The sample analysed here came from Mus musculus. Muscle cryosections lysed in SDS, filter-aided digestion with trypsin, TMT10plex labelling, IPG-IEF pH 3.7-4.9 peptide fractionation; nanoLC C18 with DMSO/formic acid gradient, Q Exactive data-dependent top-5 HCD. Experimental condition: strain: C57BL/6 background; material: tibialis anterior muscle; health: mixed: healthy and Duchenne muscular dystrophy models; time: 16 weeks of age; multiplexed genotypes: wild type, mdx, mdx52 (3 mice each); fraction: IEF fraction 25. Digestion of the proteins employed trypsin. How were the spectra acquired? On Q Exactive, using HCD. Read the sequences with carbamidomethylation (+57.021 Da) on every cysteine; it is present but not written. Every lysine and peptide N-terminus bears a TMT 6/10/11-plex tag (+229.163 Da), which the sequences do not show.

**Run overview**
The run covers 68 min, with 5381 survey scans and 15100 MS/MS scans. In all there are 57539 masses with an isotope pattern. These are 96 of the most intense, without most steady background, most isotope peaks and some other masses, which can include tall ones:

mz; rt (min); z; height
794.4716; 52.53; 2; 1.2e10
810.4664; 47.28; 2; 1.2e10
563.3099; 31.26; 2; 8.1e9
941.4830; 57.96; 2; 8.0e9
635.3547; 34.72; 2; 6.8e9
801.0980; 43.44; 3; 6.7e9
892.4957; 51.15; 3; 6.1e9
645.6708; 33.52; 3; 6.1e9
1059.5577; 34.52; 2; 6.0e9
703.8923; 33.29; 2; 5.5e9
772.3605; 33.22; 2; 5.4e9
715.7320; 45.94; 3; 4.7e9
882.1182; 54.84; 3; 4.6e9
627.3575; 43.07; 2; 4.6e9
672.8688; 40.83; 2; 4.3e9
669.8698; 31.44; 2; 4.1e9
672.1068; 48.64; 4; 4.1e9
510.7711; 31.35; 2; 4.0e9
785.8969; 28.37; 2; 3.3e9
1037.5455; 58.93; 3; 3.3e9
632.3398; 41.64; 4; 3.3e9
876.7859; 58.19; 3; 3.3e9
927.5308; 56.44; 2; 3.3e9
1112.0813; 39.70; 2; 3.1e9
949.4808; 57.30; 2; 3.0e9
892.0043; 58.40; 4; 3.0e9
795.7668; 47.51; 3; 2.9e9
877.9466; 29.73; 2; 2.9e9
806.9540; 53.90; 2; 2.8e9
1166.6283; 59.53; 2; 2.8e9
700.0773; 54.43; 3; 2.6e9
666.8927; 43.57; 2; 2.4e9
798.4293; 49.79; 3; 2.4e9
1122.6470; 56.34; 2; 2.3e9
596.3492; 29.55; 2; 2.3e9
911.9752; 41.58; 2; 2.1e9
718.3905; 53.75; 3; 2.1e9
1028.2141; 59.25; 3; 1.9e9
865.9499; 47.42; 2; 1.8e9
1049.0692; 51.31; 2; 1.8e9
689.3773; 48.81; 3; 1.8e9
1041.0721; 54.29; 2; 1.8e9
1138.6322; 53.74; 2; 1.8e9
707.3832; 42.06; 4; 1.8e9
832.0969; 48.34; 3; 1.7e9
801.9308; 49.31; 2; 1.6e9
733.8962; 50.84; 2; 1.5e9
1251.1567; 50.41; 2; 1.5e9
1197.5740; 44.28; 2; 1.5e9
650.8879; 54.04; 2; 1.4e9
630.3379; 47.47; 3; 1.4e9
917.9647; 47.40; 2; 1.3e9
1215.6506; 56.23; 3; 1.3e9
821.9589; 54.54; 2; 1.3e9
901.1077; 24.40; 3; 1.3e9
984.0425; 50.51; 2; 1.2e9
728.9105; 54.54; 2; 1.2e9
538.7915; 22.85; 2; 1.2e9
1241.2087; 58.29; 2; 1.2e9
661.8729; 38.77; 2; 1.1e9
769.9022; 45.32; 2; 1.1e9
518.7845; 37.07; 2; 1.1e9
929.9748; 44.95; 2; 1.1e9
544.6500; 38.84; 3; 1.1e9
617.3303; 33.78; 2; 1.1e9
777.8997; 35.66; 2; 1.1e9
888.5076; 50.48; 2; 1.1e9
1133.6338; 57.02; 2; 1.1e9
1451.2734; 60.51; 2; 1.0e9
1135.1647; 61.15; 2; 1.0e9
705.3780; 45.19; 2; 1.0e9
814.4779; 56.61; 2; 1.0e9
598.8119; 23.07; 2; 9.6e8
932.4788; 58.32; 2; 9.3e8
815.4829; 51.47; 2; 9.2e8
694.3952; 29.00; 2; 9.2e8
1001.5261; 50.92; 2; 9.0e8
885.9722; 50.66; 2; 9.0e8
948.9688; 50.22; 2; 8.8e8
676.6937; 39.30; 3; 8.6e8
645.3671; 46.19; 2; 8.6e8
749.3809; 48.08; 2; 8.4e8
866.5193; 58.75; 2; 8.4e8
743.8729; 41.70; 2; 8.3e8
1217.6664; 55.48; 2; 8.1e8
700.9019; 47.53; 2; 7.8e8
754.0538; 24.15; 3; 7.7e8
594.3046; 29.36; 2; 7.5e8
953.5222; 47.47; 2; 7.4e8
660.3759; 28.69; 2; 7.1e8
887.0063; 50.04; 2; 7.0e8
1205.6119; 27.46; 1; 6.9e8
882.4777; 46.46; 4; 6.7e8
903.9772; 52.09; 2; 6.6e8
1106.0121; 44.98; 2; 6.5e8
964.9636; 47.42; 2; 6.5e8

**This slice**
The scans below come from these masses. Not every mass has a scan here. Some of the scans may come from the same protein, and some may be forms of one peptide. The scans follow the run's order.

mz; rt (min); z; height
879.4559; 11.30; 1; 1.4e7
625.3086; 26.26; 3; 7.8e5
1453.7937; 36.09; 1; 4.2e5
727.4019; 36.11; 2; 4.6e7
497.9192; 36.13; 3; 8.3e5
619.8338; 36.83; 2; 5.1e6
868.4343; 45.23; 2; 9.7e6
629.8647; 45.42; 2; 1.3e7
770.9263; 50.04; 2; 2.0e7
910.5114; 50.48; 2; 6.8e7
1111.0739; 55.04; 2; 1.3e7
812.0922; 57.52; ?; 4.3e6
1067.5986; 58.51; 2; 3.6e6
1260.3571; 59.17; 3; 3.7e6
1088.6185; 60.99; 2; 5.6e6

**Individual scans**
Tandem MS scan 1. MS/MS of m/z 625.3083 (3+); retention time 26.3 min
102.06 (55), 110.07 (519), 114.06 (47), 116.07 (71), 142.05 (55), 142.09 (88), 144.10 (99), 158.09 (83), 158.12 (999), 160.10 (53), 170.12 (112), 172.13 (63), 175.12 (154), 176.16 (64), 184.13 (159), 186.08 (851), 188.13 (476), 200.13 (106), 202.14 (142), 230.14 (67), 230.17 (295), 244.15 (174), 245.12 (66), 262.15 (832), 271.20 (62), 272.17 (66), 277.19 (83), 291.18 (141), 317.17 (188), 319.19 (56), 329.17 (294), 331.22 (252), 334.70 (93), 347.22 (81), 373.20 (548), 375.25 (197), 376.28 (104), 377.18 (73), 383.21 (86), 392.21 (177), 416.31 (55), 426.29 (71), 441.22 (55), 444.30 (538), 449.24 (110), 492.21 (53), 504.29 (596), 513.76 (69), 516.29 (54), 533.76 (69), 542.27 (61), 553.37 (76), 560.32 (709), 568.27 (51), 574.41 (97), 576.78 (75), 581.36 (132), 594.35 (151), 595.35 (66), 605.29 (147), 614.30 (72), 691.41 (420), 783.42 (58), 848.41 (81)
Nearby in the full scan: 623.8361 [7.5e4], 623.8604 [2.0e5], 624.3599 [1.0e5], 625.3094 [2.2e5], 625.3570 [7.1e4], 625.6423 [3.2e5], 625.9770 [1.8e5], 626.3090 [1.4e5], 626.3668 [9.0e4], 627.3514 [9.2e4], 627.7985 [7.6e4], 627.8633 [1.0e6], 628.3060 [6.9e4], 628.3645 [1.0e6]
Peaks accounted for:
* 175.12 = y1
* 262.15 = y2
* 377.18 = y3
* 492.21 = y4
* 605.29 = y5
* 848.41 = y8
* 331.22 = b1
* 444.30 = b2
* 581.36 = b3
* 291.18 = b3 2+
* 334.70 = b4 2+
* 783.42 = b5
* 392.21 = b5 2+
* 449.24 = b6 2+
* 513.76 = b7 2+
* 542.27 = b8 2+
* 158.09 = y1-NH3
* 245.12 = y2-NH3
* 426.29 = b2-H2O
* 383.21 = b5-H2O 2+
* 533.76 = b8-NH3 2+
* 576.78 = b9-H2O 2+
* 416.31 = a2
* 553.37 = a3
* 102.06 = imm E
* 110.07 = imm H
* 230.17 = cleaved tag
Call: TLHSDNEGSVIDDSR
Reliability: 0.99

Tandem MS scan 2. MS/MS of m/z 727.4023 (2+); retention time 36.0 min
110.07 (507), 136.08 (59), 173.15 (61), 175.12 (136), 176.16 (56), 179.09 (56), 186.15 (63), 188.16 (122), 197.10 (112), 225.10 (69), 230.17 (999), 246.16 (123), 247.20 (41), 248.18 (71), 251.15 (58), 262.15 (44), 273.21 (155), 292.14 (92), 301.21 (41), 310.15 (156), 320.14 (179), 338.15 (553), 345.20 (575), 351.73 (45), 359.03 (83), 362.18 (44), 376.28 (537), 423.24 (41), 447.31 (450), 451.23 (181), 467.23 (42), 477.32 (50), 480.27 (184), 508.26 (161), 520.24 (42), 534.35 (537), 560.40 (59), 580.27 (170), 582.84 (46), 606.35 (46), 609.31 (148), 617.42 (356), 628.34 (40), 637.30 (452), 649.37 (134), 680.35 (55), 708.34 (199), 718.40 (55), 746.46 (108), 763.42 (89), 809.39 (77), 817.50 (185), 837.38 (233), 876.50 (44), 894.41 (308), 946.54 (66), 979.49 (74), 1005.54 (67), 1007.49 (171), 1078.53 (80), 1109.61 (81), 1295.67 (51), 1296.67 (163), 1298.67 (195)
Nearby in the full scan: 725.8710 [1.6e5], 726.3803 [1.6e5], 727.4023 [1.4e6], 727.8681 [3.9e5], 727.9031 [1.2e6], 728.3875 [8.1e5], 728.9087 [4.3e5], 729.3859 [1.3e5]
Peaks accounted for:
* 376.28 = y1
* 447.31 = y2
* 560.40 = y3
* 617.42 = y4
* 746.46 = y5
* 817.50 = y6
* 946.54 = y7
* 1109.61 = y8
* 345.20 = b1
* 508.26 = b2
* 637.30 = b3
* 708.34 = b4
* 837.38 = b5
* 894.41 = b6
* 1007.49 = b7
* 1078.53 = b8
* 480.27 = a2
* 609.31 = a3
* 680.35 = a4
* 809.39 = a5
* 979.49 = a7
* 718.40 = prec-H2O 2+
* 136.08 = imm Y
* 230.17 = cleaved tag
Call: DYEAEGIAK
Reliability: 0.99

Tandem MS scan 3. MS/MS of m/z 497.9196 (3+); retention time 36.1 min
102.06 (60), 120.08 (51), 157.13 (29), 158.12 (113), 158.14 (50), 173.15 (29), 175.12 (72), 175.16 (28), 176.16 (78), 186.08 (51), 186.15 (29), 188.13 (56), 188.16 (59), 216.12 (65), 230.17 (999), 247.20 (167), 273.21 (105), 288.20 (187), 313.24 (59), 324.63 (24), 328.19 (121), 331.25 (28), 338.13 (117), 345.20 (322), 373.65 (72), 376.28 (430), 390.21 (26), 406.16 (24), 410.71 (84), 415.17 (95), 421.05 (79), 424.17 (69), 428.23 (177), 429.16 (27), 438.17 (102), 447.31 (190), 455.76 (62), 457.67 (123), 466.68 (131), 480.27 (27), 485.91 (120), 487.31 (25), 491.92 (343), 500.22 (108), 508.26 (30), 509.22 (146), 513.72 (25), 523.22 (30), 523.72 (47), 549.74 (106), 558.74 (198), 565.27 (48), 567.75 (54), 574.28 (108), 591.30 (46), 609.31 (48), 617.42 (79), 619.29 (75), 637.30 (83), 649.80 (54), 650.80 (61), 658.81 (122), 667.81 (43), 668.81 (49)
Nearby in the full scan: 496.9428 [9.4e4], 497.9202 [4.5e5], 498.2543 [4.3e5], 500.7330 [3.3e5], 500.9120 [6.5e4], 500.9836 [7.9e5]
Against scan 2, this peptide measures about 37.95 Da heavier. Recurring here: that scan's b1, b2, b3, y1, y2 and y4.
Peaks accounted for:
* 376.28 = y1
* 447.31 = y2
* 617.42 = y4
* 428.23 = y6 2+
* 574.28 = y8 2+
* 345.20 = b1
* 508.26 = b2
* 637.30 = b3
* 565.27 = y8-H2O 2+
* 619.29 = b3-H2O
* 480.27 = a2
* 609.31 = a3
* 491.92 = prec-H2O 3+
* 102.06 = imm E
* 230.17 = cleaved tag
Call: DYEAEGIAK plus a calcium ion in place of two protons (+37.947 Da), site not determined
Reliability: 0.90

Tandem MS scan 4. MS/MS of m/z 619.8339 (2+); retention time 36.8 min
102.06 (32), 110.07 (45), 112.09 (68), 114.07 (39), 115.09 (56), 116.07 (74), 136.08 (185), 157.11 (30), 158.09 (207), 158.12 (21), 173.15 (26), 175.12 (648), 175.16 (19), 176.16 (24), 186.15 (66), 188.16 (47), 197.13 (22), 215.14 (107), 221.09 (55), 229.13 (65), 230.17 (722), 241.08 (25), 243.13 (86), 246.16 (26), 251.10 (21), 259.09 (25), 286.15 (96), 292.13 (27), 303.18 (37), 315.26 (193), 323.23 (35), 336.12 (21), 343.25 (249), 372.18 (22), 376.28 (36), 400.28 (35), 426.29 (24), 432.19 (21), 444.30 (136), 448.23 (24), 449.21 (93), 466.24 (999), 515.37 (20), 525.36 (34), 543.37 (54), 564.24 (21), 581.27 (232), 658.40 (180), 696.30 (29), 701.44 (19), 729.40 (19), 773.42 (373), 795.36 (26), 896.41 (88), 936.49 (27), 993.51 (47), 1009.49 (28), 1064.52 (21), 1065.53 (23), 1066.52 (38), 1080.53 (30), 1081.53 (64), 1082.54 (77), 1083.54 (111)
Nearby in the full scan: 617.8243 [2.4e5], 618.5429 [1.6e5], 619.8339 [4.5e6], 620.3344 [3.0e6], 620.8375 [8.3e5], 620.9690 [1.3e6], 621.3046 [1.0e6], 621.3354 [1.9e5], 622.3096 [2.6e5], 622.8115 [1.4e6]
Peaks accounted for:
* 175.12 = y1
* 246.16 = y2
* 303.18 = y3
* 466.24 = y4
* 581.27 = y5
* 696.30 = y6
* 795.36 = y7
* 896.41 = y8
* 343.25 = b1
* 444.30 = b2
* 543.37 = b3
* 658.40 = b4
* 773.42 = b5
* 936.49 = b6
* 993.51 = b7
* 157.11 = y1-H2O
* 158.09 = y1-NH3
* 229.13 = y2-NH3
* 286.15 = y3-NH3
* 448.23 = y4-H2O
* 449.21 = y4-NH3
* 564.24 = y5-NH3
* 426.29 = b2-H2O
* 525.36 = b3-H2O
* 315.26 = a1
* 515.37 = a3
* 221.09 = internal-YG
* 292.13 = internal-YGA
* 336.12 = internal-DYG
* 112.09 = imm R-NH3
* 136.08 = imm Y
* 230.17 = cleaved tag
Call: ITVDDYGAR
Reliability: 0.99

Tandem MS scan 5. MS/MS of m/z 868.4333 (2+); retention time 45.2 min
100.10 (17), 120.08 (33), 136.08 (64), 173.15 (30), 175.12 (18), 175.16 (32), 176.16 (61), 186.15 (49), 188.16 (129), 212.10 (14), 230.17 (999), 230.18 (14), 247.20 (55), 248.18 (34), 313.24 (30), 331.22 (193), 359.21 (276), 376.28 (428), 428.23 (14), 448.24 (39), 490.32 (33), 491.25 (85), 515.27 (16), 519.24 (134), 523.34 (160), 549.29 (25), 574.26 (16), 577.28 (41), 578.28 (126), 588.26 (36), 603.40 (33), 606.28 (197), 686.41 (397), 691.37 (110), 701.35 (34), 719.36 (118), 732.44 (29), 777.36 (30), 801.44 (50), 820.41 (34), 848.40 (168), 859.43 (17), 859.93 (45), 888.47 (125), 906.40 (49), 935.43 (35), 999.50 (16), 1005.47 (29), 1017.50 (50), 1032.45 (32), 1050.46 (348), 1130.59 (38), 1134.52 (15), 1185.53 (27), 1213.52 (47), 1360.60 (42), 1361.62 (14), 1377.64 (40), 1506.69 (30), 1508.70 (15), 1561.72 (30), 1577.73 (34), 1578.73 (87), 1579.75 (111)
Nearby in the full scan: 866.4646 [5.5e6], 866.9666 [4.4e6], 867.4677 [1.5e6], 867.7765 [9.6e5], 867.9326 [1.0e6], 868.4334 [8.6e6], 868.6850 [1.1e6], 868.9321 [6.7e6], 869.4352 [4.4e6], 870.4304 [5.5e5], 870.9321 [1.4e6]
Peaks accounted for:
* 376.28 = y1
* 523.34 = y2
* 686.41 = y3
* 888.47 = y5
* 1017.50 = y6
* 1130.59 = y7
* 359.21 = b1
* 519.24 = b2
* 606.28 = b3
* 719.36 = b4
* 848.40 = b5
* 935.43 = b6
* 1050.46 = b7
* 1213.52 = b8
* 1360.60 = b9
* 999.50 = y6-H2O
* 588.26 = b3-H2O
* 701.35 = b4-H2O
* 1032.45 = b7-H2O
* 331.22 = a1
* 491.25 = a2
* 578.28 = a3
* 691.37 = a4
* 820.41 = a5
* 1185.53 = a8
* 859.43 = prec-H2O 2+
* 859.93 = prec-NH3 2+
* 120.08 = imm F
* 136.08 = imm Y
* 230.17 = cleaved tag
Call: ECSLESDYFK
Reliability: 0.99

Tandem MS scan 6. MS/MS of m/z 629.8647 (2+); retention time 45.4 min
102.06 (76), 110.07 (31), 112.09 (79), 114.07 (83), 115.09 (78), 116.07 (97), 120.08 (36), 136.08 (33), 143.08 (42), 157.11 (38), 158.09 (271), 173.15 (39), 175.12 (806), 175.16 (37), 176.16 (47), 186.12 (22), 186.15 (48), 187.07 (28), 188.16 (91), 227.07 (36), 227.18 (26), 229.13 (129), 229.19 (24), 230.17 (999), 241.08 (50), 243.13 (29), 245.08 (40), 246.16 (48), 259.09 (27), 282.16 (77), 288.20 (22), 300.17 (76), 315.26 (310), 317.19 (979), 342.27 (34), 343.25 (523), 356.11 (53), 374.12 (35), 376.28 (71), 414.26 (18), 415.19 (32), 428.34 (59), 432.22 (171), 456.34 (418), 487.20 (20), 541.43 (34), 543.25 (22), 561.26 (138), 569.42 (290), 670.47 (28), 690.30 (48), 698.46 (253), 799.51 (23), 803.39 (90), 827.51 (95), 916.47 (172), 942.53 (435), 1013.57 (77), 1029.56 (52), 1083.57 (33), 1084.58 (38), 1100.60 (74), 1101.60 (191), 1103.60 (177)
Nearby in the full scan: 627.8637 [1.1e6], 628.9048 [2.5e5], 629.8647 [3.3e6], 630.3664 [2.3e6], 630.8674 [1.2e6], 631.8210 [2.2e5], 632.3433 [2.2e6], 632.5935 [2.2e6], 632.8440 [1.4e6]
Peaks accounted for:
* 175.12 = y1
* 246.16 = y2
* 317.19 = y3
* 432.22 = y4
* 561.26 = y5
* 690.30 = y6
* 803.39 = y7
* 916.47 = y8
* 343.25 = b1
* 456.34 = b2
* 569.42 = b3
* 698.46 = b4
* 827.51 = b5
* 942.53 = b6
* 1013.57 = b7
* 157.11 = y1-H2O
* 158.09 = y1-NH3
* 229.13 = y2-NH3
* 300.17 = y3-NH3
* 415.19 = y4-NH3
* 543.25 = y5-H2O
* 315.26 = a1
* 428.34 = a2
* 541.43 = a3
* 670.47 = a4
* 799.51 = a5
* 115.09 = internal-AA-CO
* 143.08 = internal-AA
* 187.07 = internal-DA
* 227.07 = internal-ED-H2O
* 227.18 = internal-LL
* 241.08 = internal-EE-H2O
* 243.13 = internal-LE
* 245.08 = internal-ED
* 259.09 = internal-EE
* 356.11 = internal-EED-H2O
* 374.12 = internal-EED
* 487.20 = internal-LEED
* 102.06 = imm E
* 112.09 = imm R-NH3
* 230.17 = cleaved tag
Call: LLLEEDAAR
Reliability: 0.99

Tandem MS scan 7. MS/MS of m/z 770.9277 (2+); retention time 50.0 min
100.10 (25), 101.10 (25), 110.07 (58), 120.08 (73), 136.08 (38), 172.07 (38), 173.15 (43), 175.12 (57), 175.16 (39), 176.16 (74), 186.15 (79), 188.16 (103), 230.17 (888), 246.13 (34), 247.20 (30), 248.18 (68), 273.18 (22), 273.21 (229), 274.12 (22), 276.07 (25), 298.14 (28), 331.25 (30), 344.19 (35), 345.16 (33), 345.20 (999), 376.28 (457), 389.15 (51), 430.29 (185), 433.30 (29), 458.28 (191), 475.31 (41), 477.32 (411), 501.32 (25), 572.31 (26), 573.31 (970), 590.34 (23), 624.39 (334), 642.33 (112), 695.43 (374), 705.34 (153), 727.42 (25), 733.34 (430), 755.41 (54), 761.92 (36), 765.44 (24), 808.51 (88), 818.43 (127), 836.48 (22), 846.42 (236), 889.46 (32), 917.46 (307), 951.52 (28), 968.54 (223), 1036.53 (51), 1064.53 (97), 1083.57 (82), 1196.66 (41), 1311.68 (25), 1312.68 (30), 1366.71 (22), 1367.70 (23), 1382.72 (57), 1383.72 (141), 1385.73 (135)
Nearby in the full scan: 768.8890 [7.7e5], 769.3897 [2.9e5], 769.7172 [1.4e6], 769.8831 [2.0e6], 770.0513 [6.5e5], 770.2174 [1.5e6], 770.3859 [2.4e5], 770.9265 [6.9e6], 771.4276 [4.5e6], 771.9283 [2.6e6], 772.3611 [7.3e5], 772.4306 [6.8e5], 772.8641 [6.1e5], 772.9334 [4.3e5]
Peaks accounted for:
* 376.28 = y1
* 477.32 = y2
* 624.39 = y3
* 695.43 = y4
* 808.51 = y5
* 968.54 = y6
* 1083.57 = y7
* 1196.66 = y8
* 345.20 = b1
* 458.28 = b2
* 573.31 = b3
* 733.34 = b4
* 846.42 = b5
* 917.46 = b6
* 1064.53 = b7
* 951.52 = y6-NH3
* 430.29 = a2
* 705.34 = a4
* 818.43 = a5
* 889.46 = a6
* 1036.53 = a7
* 761.92 = prec-H2O 2+
* 246.13 = internal-CI-CO
* 274.12 = internal-CI
* 276.07 = internal-DC
* 345.16 = internal-CIA
* 389.15 = internal-IDC
* 120.08 = imm F
* 230.17 = cleaved tag
Call: DIDCIAFTK
Reliability: 0.99

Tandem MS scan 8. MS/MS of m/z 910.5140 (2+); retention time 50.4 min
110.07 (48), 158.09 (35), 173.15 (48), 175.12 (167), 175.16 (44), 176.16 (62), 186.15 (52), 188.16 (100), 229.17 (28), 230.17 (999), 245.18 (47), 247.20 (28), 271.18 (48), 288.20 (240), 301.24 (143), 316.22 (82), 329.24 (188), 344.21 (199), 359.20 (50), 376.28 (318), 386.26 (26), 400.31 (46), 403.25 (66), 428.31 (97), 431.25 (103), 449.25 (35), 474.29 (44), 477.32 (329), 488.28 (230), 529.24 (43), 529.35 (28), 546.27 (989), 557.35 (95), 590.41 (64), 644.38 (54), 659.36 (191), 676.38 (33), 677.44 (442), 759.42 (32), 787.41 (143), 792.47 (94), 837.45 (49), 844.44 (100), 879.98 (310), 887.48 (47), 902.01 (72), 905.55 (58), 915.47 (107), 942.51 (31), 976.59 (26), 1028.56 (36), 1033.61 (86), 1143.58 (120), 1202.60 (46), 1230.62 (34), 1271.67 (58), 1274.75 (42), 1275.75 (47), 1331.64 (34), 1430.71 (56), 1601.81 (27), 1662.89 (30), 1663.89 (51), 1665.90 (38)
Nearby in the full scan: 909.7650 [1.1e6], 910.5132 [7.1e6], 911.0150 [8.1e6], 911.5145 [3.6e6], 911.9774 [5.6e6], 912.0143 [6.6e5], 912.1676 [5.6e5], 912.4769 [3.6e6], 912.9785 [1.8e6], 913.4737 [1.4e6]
Peaks accounted for:
* 376.28 = y1
* 477.32 = y2
* 590.41 = y3
* 677.44 = y4
* 792.47 = y5
* 905.55 = y6
* 976.59 = y7
* 1033.61 = y8
* 1274.75 = y10
* 344.21 = b1
* 431.25 = b2
* 546.27 = b3
* 659.36 = b4
* 787.41 = b5
* 844.44 = b6
* 915.47 = b7
* 1028.56 = b8
* 1143.58 = b9
* 1230.62 = b10
* 529.24 = b3-NH3
* 316.22 = a1
* 403.25 = a2
* 759.42 = a5
* 887.48 = a7
* 902.01 = prec-NH3 2+
* 230.17 = cleaved tag
* 1275.75 = y10 isotope
Call: NSDIQGALDSITK
Reliability: 0.99

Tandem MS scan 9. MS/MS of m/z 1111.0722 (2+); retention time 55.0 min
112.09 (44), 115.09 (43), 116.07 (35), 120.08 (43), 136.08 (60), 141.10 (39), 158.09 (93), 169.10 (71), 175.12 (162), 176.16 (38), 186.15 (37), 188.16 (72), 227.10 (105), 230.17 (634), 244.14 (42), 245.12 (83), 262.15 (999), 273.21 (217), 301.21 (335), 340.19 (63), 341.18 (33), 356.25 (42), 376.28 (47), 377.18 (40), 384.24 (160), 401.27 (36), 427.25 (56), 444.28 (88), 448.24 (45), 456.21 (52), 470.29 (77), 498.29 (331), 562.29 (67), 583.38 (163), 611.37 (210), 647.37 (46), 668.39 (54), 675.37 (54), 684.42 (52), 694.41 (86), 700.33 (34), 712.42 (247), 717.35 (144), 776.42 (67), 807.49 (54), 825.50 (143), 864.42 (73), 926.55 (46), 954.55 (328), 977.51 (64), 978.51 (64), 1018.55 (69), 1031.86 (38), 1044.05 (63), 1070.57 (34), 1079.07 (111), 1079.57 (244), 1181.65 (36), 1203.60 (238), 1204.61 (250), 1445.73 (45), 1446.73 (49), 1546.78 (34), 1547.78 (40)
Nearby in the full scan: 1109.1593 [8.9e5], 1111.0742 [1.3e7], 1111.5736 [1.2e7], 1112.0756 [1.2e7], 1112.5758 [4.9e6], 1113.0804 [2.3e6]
Peaks accounted for:
* 175.12 = y1
* 262.15 = y2
* 377.18 = y3
* 717.35 = y7
* 864.42 = y8
* 977.51 = y9
* 1203.60 = y11
* 1445.73 = y13
* 1546.78 = y14
* 301.21 = b1
* 448.24 = b2
* 562.29 = b3
* 675.37 = b4
* 776.42 = b5
* 1018.55 = b7
* 158.09 = y1-NH3
* 244.14 = y2-H2O
* 245.12 = y2-NH3
* 700.33 = y7-NH3
* 384.24 = b2-CH4SO
* 498.29 = b3-CH4SO
* 611.37 = b4-CH4SO
* 712.42 = b5-CH4SO
* 825.50 = b6-CH4SO
* 954.55 = b7-CH4SO
* 273.21 = a1
* 647.37 = a4
* 1079.07 = prec-CH4SO 2+
* 340.19 = internal-LEP
* 341.18 = internal-PAAT
* 456.21 = internal-PAATD
* 112.09 = imm R-NH3
* 120.08 = imm F
* 230.17 = cleaved tag
* 978.51 = y9 isotope
* 1079.57 = prec-CH4SO 2+ isotope
* 1204.61 = y11 isotope
* 1446.73 = y13 isotope
* 1547.78 = y14 isotope
Call: AM[Oxidation]NLTLEPEIFPAATDSR
Reliability: 0.99

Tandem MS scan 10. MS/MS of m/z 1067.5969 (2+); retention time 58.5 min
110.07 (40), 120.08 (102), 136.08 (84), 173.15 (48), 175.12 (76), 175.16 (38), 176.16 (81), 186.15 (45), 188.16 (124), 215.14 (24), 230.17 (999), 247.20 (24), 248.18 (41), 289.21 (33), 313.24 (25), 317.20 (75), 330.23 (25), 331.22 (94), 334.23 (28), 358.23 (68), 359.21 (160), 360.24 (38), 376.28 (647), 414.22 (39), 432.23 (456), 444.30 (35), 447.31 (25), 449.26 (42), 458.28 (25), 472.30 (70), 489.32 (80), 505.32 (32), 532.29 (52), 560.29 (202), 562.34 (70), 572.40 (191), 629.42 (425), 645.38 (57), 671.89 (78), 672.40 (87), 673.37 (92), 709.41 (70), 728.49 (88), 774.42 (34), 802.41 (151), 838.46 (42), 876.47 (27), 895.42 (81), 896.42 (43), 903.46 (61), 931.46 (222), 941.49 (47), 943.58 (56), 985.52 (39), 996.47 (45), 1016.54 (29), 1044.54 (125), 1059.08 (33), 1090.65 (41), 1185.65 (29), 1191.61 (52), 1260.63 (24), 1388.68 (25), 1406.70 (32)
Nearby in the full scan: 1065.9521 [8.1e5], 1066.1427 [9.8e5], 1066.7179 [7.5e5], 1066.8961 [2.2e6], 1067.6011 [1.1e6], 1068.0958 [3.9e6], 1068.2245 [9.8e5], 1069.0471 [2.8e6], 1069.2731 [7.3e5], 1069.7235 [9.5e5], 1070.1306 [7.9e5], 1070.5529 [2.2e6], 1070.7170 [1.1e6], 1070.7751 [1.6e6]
Peaks accounted for:
* 376.28 = y1
* 572.40 = y3
* 629.42 = y4
* 728.49 = y5
* 943.58 = y7
* 472.30 = y7 2+
* 1090.65 = y8
* 317.20 = b1
* 432.23 = b2
* 560.29 = b3
* 673.37 = b4
* 802.41 = b5
* 931.46 = b6
* 1044.54 = b7
* 1191.61 = b8
* 1406.70 = b10
* 414.22 = b2-H2O
* 1260.63 = b9-H2O
* 1388.68 = b10-H2O
* 289.21 = a1
* 532.29 = a3
* 645.38 = a4
* 774.42 = a5
* 903.46 = a6
* 1016.54 = a7
* 1059.08 = prec-NH3 2+
* 120.08 = imm F
* 230.17 = cleaved tag
Call: SDQLEELFSQVGPVK
Reliability: 0.99

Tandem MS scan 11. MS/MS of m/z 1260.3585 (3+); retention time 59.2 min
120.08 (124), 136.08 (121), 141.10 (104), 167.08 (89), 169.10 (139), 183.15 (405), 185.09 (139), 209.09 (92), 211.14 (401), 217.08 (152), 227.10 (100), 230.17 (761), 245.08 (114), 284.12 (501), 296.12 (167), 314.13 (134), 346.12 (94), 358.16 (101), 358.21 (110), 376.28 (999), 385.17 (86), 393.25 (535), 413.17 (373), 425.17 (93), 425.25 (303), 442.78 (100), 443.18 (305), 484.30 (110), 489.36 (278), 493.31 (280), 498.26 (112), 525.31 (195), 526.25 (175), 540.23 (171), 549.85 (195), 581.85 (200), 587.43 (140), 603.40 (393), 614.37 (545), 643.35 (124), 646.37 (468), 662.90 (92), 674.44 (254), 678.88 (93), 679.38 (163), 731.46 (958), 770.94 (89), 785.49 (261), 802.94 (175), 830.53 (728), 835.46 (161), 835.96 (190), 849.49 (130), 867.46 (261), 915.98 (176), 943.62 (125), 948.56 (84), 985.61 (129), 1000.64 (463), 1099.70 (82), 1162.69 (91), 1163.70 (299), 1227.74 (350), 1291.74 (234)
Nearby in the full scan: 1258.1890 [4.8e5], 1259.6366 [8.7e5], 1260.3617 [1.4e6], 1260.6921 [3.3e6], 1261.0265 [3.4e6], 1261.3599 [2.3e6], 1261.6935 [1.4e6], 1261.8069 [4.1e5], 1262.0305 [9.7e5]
Peaks accounted for:
* 376.28 = y1
* 489.36 = y2
* 603.40 = y3
* 674.44 = y4
* 731.46 = y5
* 830.53 = y6
* 943.62 = y7
* 1000.64 = y8
* 1163.70 = y9
* 587.43 = b1
* 849.49 = b3
* 425.25 = b3 2+
* 948.56 = b4
* 525.31 = b5 2+
* 1162.69 = b6
* 581.85 = b6 2+
* 1291.74 = b7
* 646.37 = b7 2+
* 802.94 = b10 2+
* 867.46 = b11 2+
* 915.98 = b12 2+
* 785.49 = b3-CH4SO
* 985.61 = b5-CH4SO
* 1227.74 = b7-CH4SO
* 141.10 = internal-PA-CO
* 167.08 = internal-PS-H2O
* 169.10 = internal-PA
* 183.15 = internal-PL-CO
* 185.09 = internal-PS
* 209.09 = internal-EP-H2O
* 211.14 = internal-PL
* 217.08 = internal-SE
* 227.10 = internal-EP
* 245.08 = internal-DE
* 284.12 = internal-PAD
* 296.12 = internal-EPS-H2O
* 314.13 = internal-EPS
* 346.12 = internal-SEE
* 358.16 = internal-DEL
* 358.21 = internal-PLF
* 413.17 = internal-PADE
* 443.18 = internal-EPSE
* 526.25 = internal-PADEL
* 540.23 = internal-PSEEP
* 120.08 = imm F
* 136.08 = imm Y
* 230.17 = cleaved tag
Call: KM[Oxidation]DVTIEPSEEPLFPADELYGIVGANLK
Reliability: 0.99

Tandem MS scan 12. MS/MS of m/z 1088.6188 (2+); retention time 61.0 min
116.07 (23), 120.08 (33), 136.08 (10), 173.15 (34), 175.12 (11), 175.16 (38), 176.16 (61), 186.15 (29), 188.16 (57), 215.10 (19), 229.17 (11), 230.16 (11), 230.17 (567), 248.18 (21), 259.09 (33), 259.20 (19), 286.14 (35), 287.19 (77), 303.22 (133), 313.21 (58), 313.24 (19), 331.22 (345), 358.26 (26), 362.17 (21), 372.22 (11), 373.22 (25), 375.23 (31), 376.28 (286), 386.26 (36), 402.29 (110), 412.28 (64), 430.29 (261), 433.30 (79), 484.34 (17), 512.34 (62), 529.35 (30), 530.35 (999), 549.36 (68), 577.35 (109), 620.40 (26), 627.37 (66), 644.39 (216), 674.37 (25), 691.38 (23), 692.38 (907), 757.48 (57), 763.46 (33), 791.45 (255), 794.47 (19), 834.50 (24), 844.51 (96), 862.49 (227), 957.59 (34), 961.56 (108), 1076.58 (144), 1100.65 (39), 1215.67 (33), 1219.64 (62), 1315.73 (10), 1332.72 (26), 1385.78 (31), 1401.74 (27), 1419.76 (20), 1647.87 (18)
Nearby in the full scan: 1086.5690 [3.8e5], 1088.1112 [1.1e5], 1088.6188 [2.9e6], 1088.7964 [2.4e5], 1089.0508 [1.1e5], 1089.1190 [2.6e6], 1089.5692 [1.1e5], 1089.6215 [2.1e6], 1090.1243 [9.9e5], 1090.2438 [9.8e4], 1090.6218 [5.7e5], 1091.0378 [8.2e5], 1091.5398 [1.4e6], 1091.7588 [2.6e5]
Peaks accounted for:
* 376.28 = y1
* 433.30 = y2
* 530.35 = y3
* 644.39 = y4
* 757.48 = y5
* 844.51 = y6
* 957.59 = y7
* 1100.65 = y8
* 1215.67 = y9
* 1385.78 = y11
* 331.22 = b1
* 430.29 = b2
* 577.35 = b3
* 692.38 = b4
* 791.45 = b5
* 862.49 = b6
* 961.56 = b7
* 1076.58 = b8
* 1219.64 = b9
* 1332.72 = b10
* 1419.76 = b11
* 358.26 = y1-H2O
* 512.34 = y3-H2O
* 627.37 = y4-NH3
* 412.28 = b2-H2O
* 674.37 = b4-H2O
* 1401.74 = b11-H2O
* 303.22 = a1
* 402.29 = a2
* 549.36 = a3
* 763.46 = a5
* 834.50 = a6
* 215.10 = internal-DV
* 259.09 = internal-DE[Methyl]
* 286.14 = internal-DVA
* 362.17 = internal-VFD
* 120.08 = imm F
* 230.17 = cleaved tag
Call: TVFDVAVDE[Methyl]LSLNPGK
Reliability: 0.90

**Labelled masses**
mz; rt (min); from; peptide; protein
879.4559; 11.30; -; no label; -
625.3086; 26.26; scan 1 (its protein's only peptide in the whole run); TLHSDNEGSVIDDSR; Aip (rests on one peptide)
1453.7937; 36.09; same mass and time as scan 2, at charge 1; DYEAEGIAK; Mccc2
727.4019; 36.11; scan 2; DYEAEGIAK; Mccc2
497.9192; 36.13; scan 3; DYEAEGIAK and a calcium ion in place of two protons (+37.947 Da), position not fixed by the fragments; Mccc2
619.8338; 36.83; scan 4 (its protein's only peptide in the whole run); ITVDDYGAR; Egflam (rests on one peptide)
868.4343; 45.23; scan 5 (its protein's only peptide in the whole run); ECSLESDYFK; Ube4b (rests on one peptide)
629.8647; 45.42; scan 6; LLLEEDAAR; Inpp4a
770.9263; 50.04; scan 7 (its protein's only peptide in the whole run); DIDCIAFTK; Osgep (rests on one peptide)
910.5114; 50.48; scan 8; NSDIQGALDSITK; Lamb1
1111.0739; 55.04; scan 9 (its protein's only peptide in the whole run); AM[Oxidation]NLTLEPEIFPAATDSR; Acy1 (rests on one peptide)
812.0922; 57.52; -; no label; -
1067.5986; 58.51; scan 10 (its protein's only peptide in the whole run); SDQLEELFSQVGPVK; Rbm28 (rests on one peptide)
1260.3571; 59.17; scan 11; KM[Oxidation]DVTIEPSEEPLFPADELYGIVGANLK; Mccc2
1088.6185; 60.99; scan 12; TVFDVAVDE[Methyl]LSLNPGK; Hk2

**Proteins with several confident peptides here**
- Scans 2, 3 and 11: 2 peptides of Methylcrotonoyl-CoA carboxylase beta chain, mitochondrial (Mccc2, Q3ULD5). These scans cover residues 299-326 and 412-420 of its 563 residues.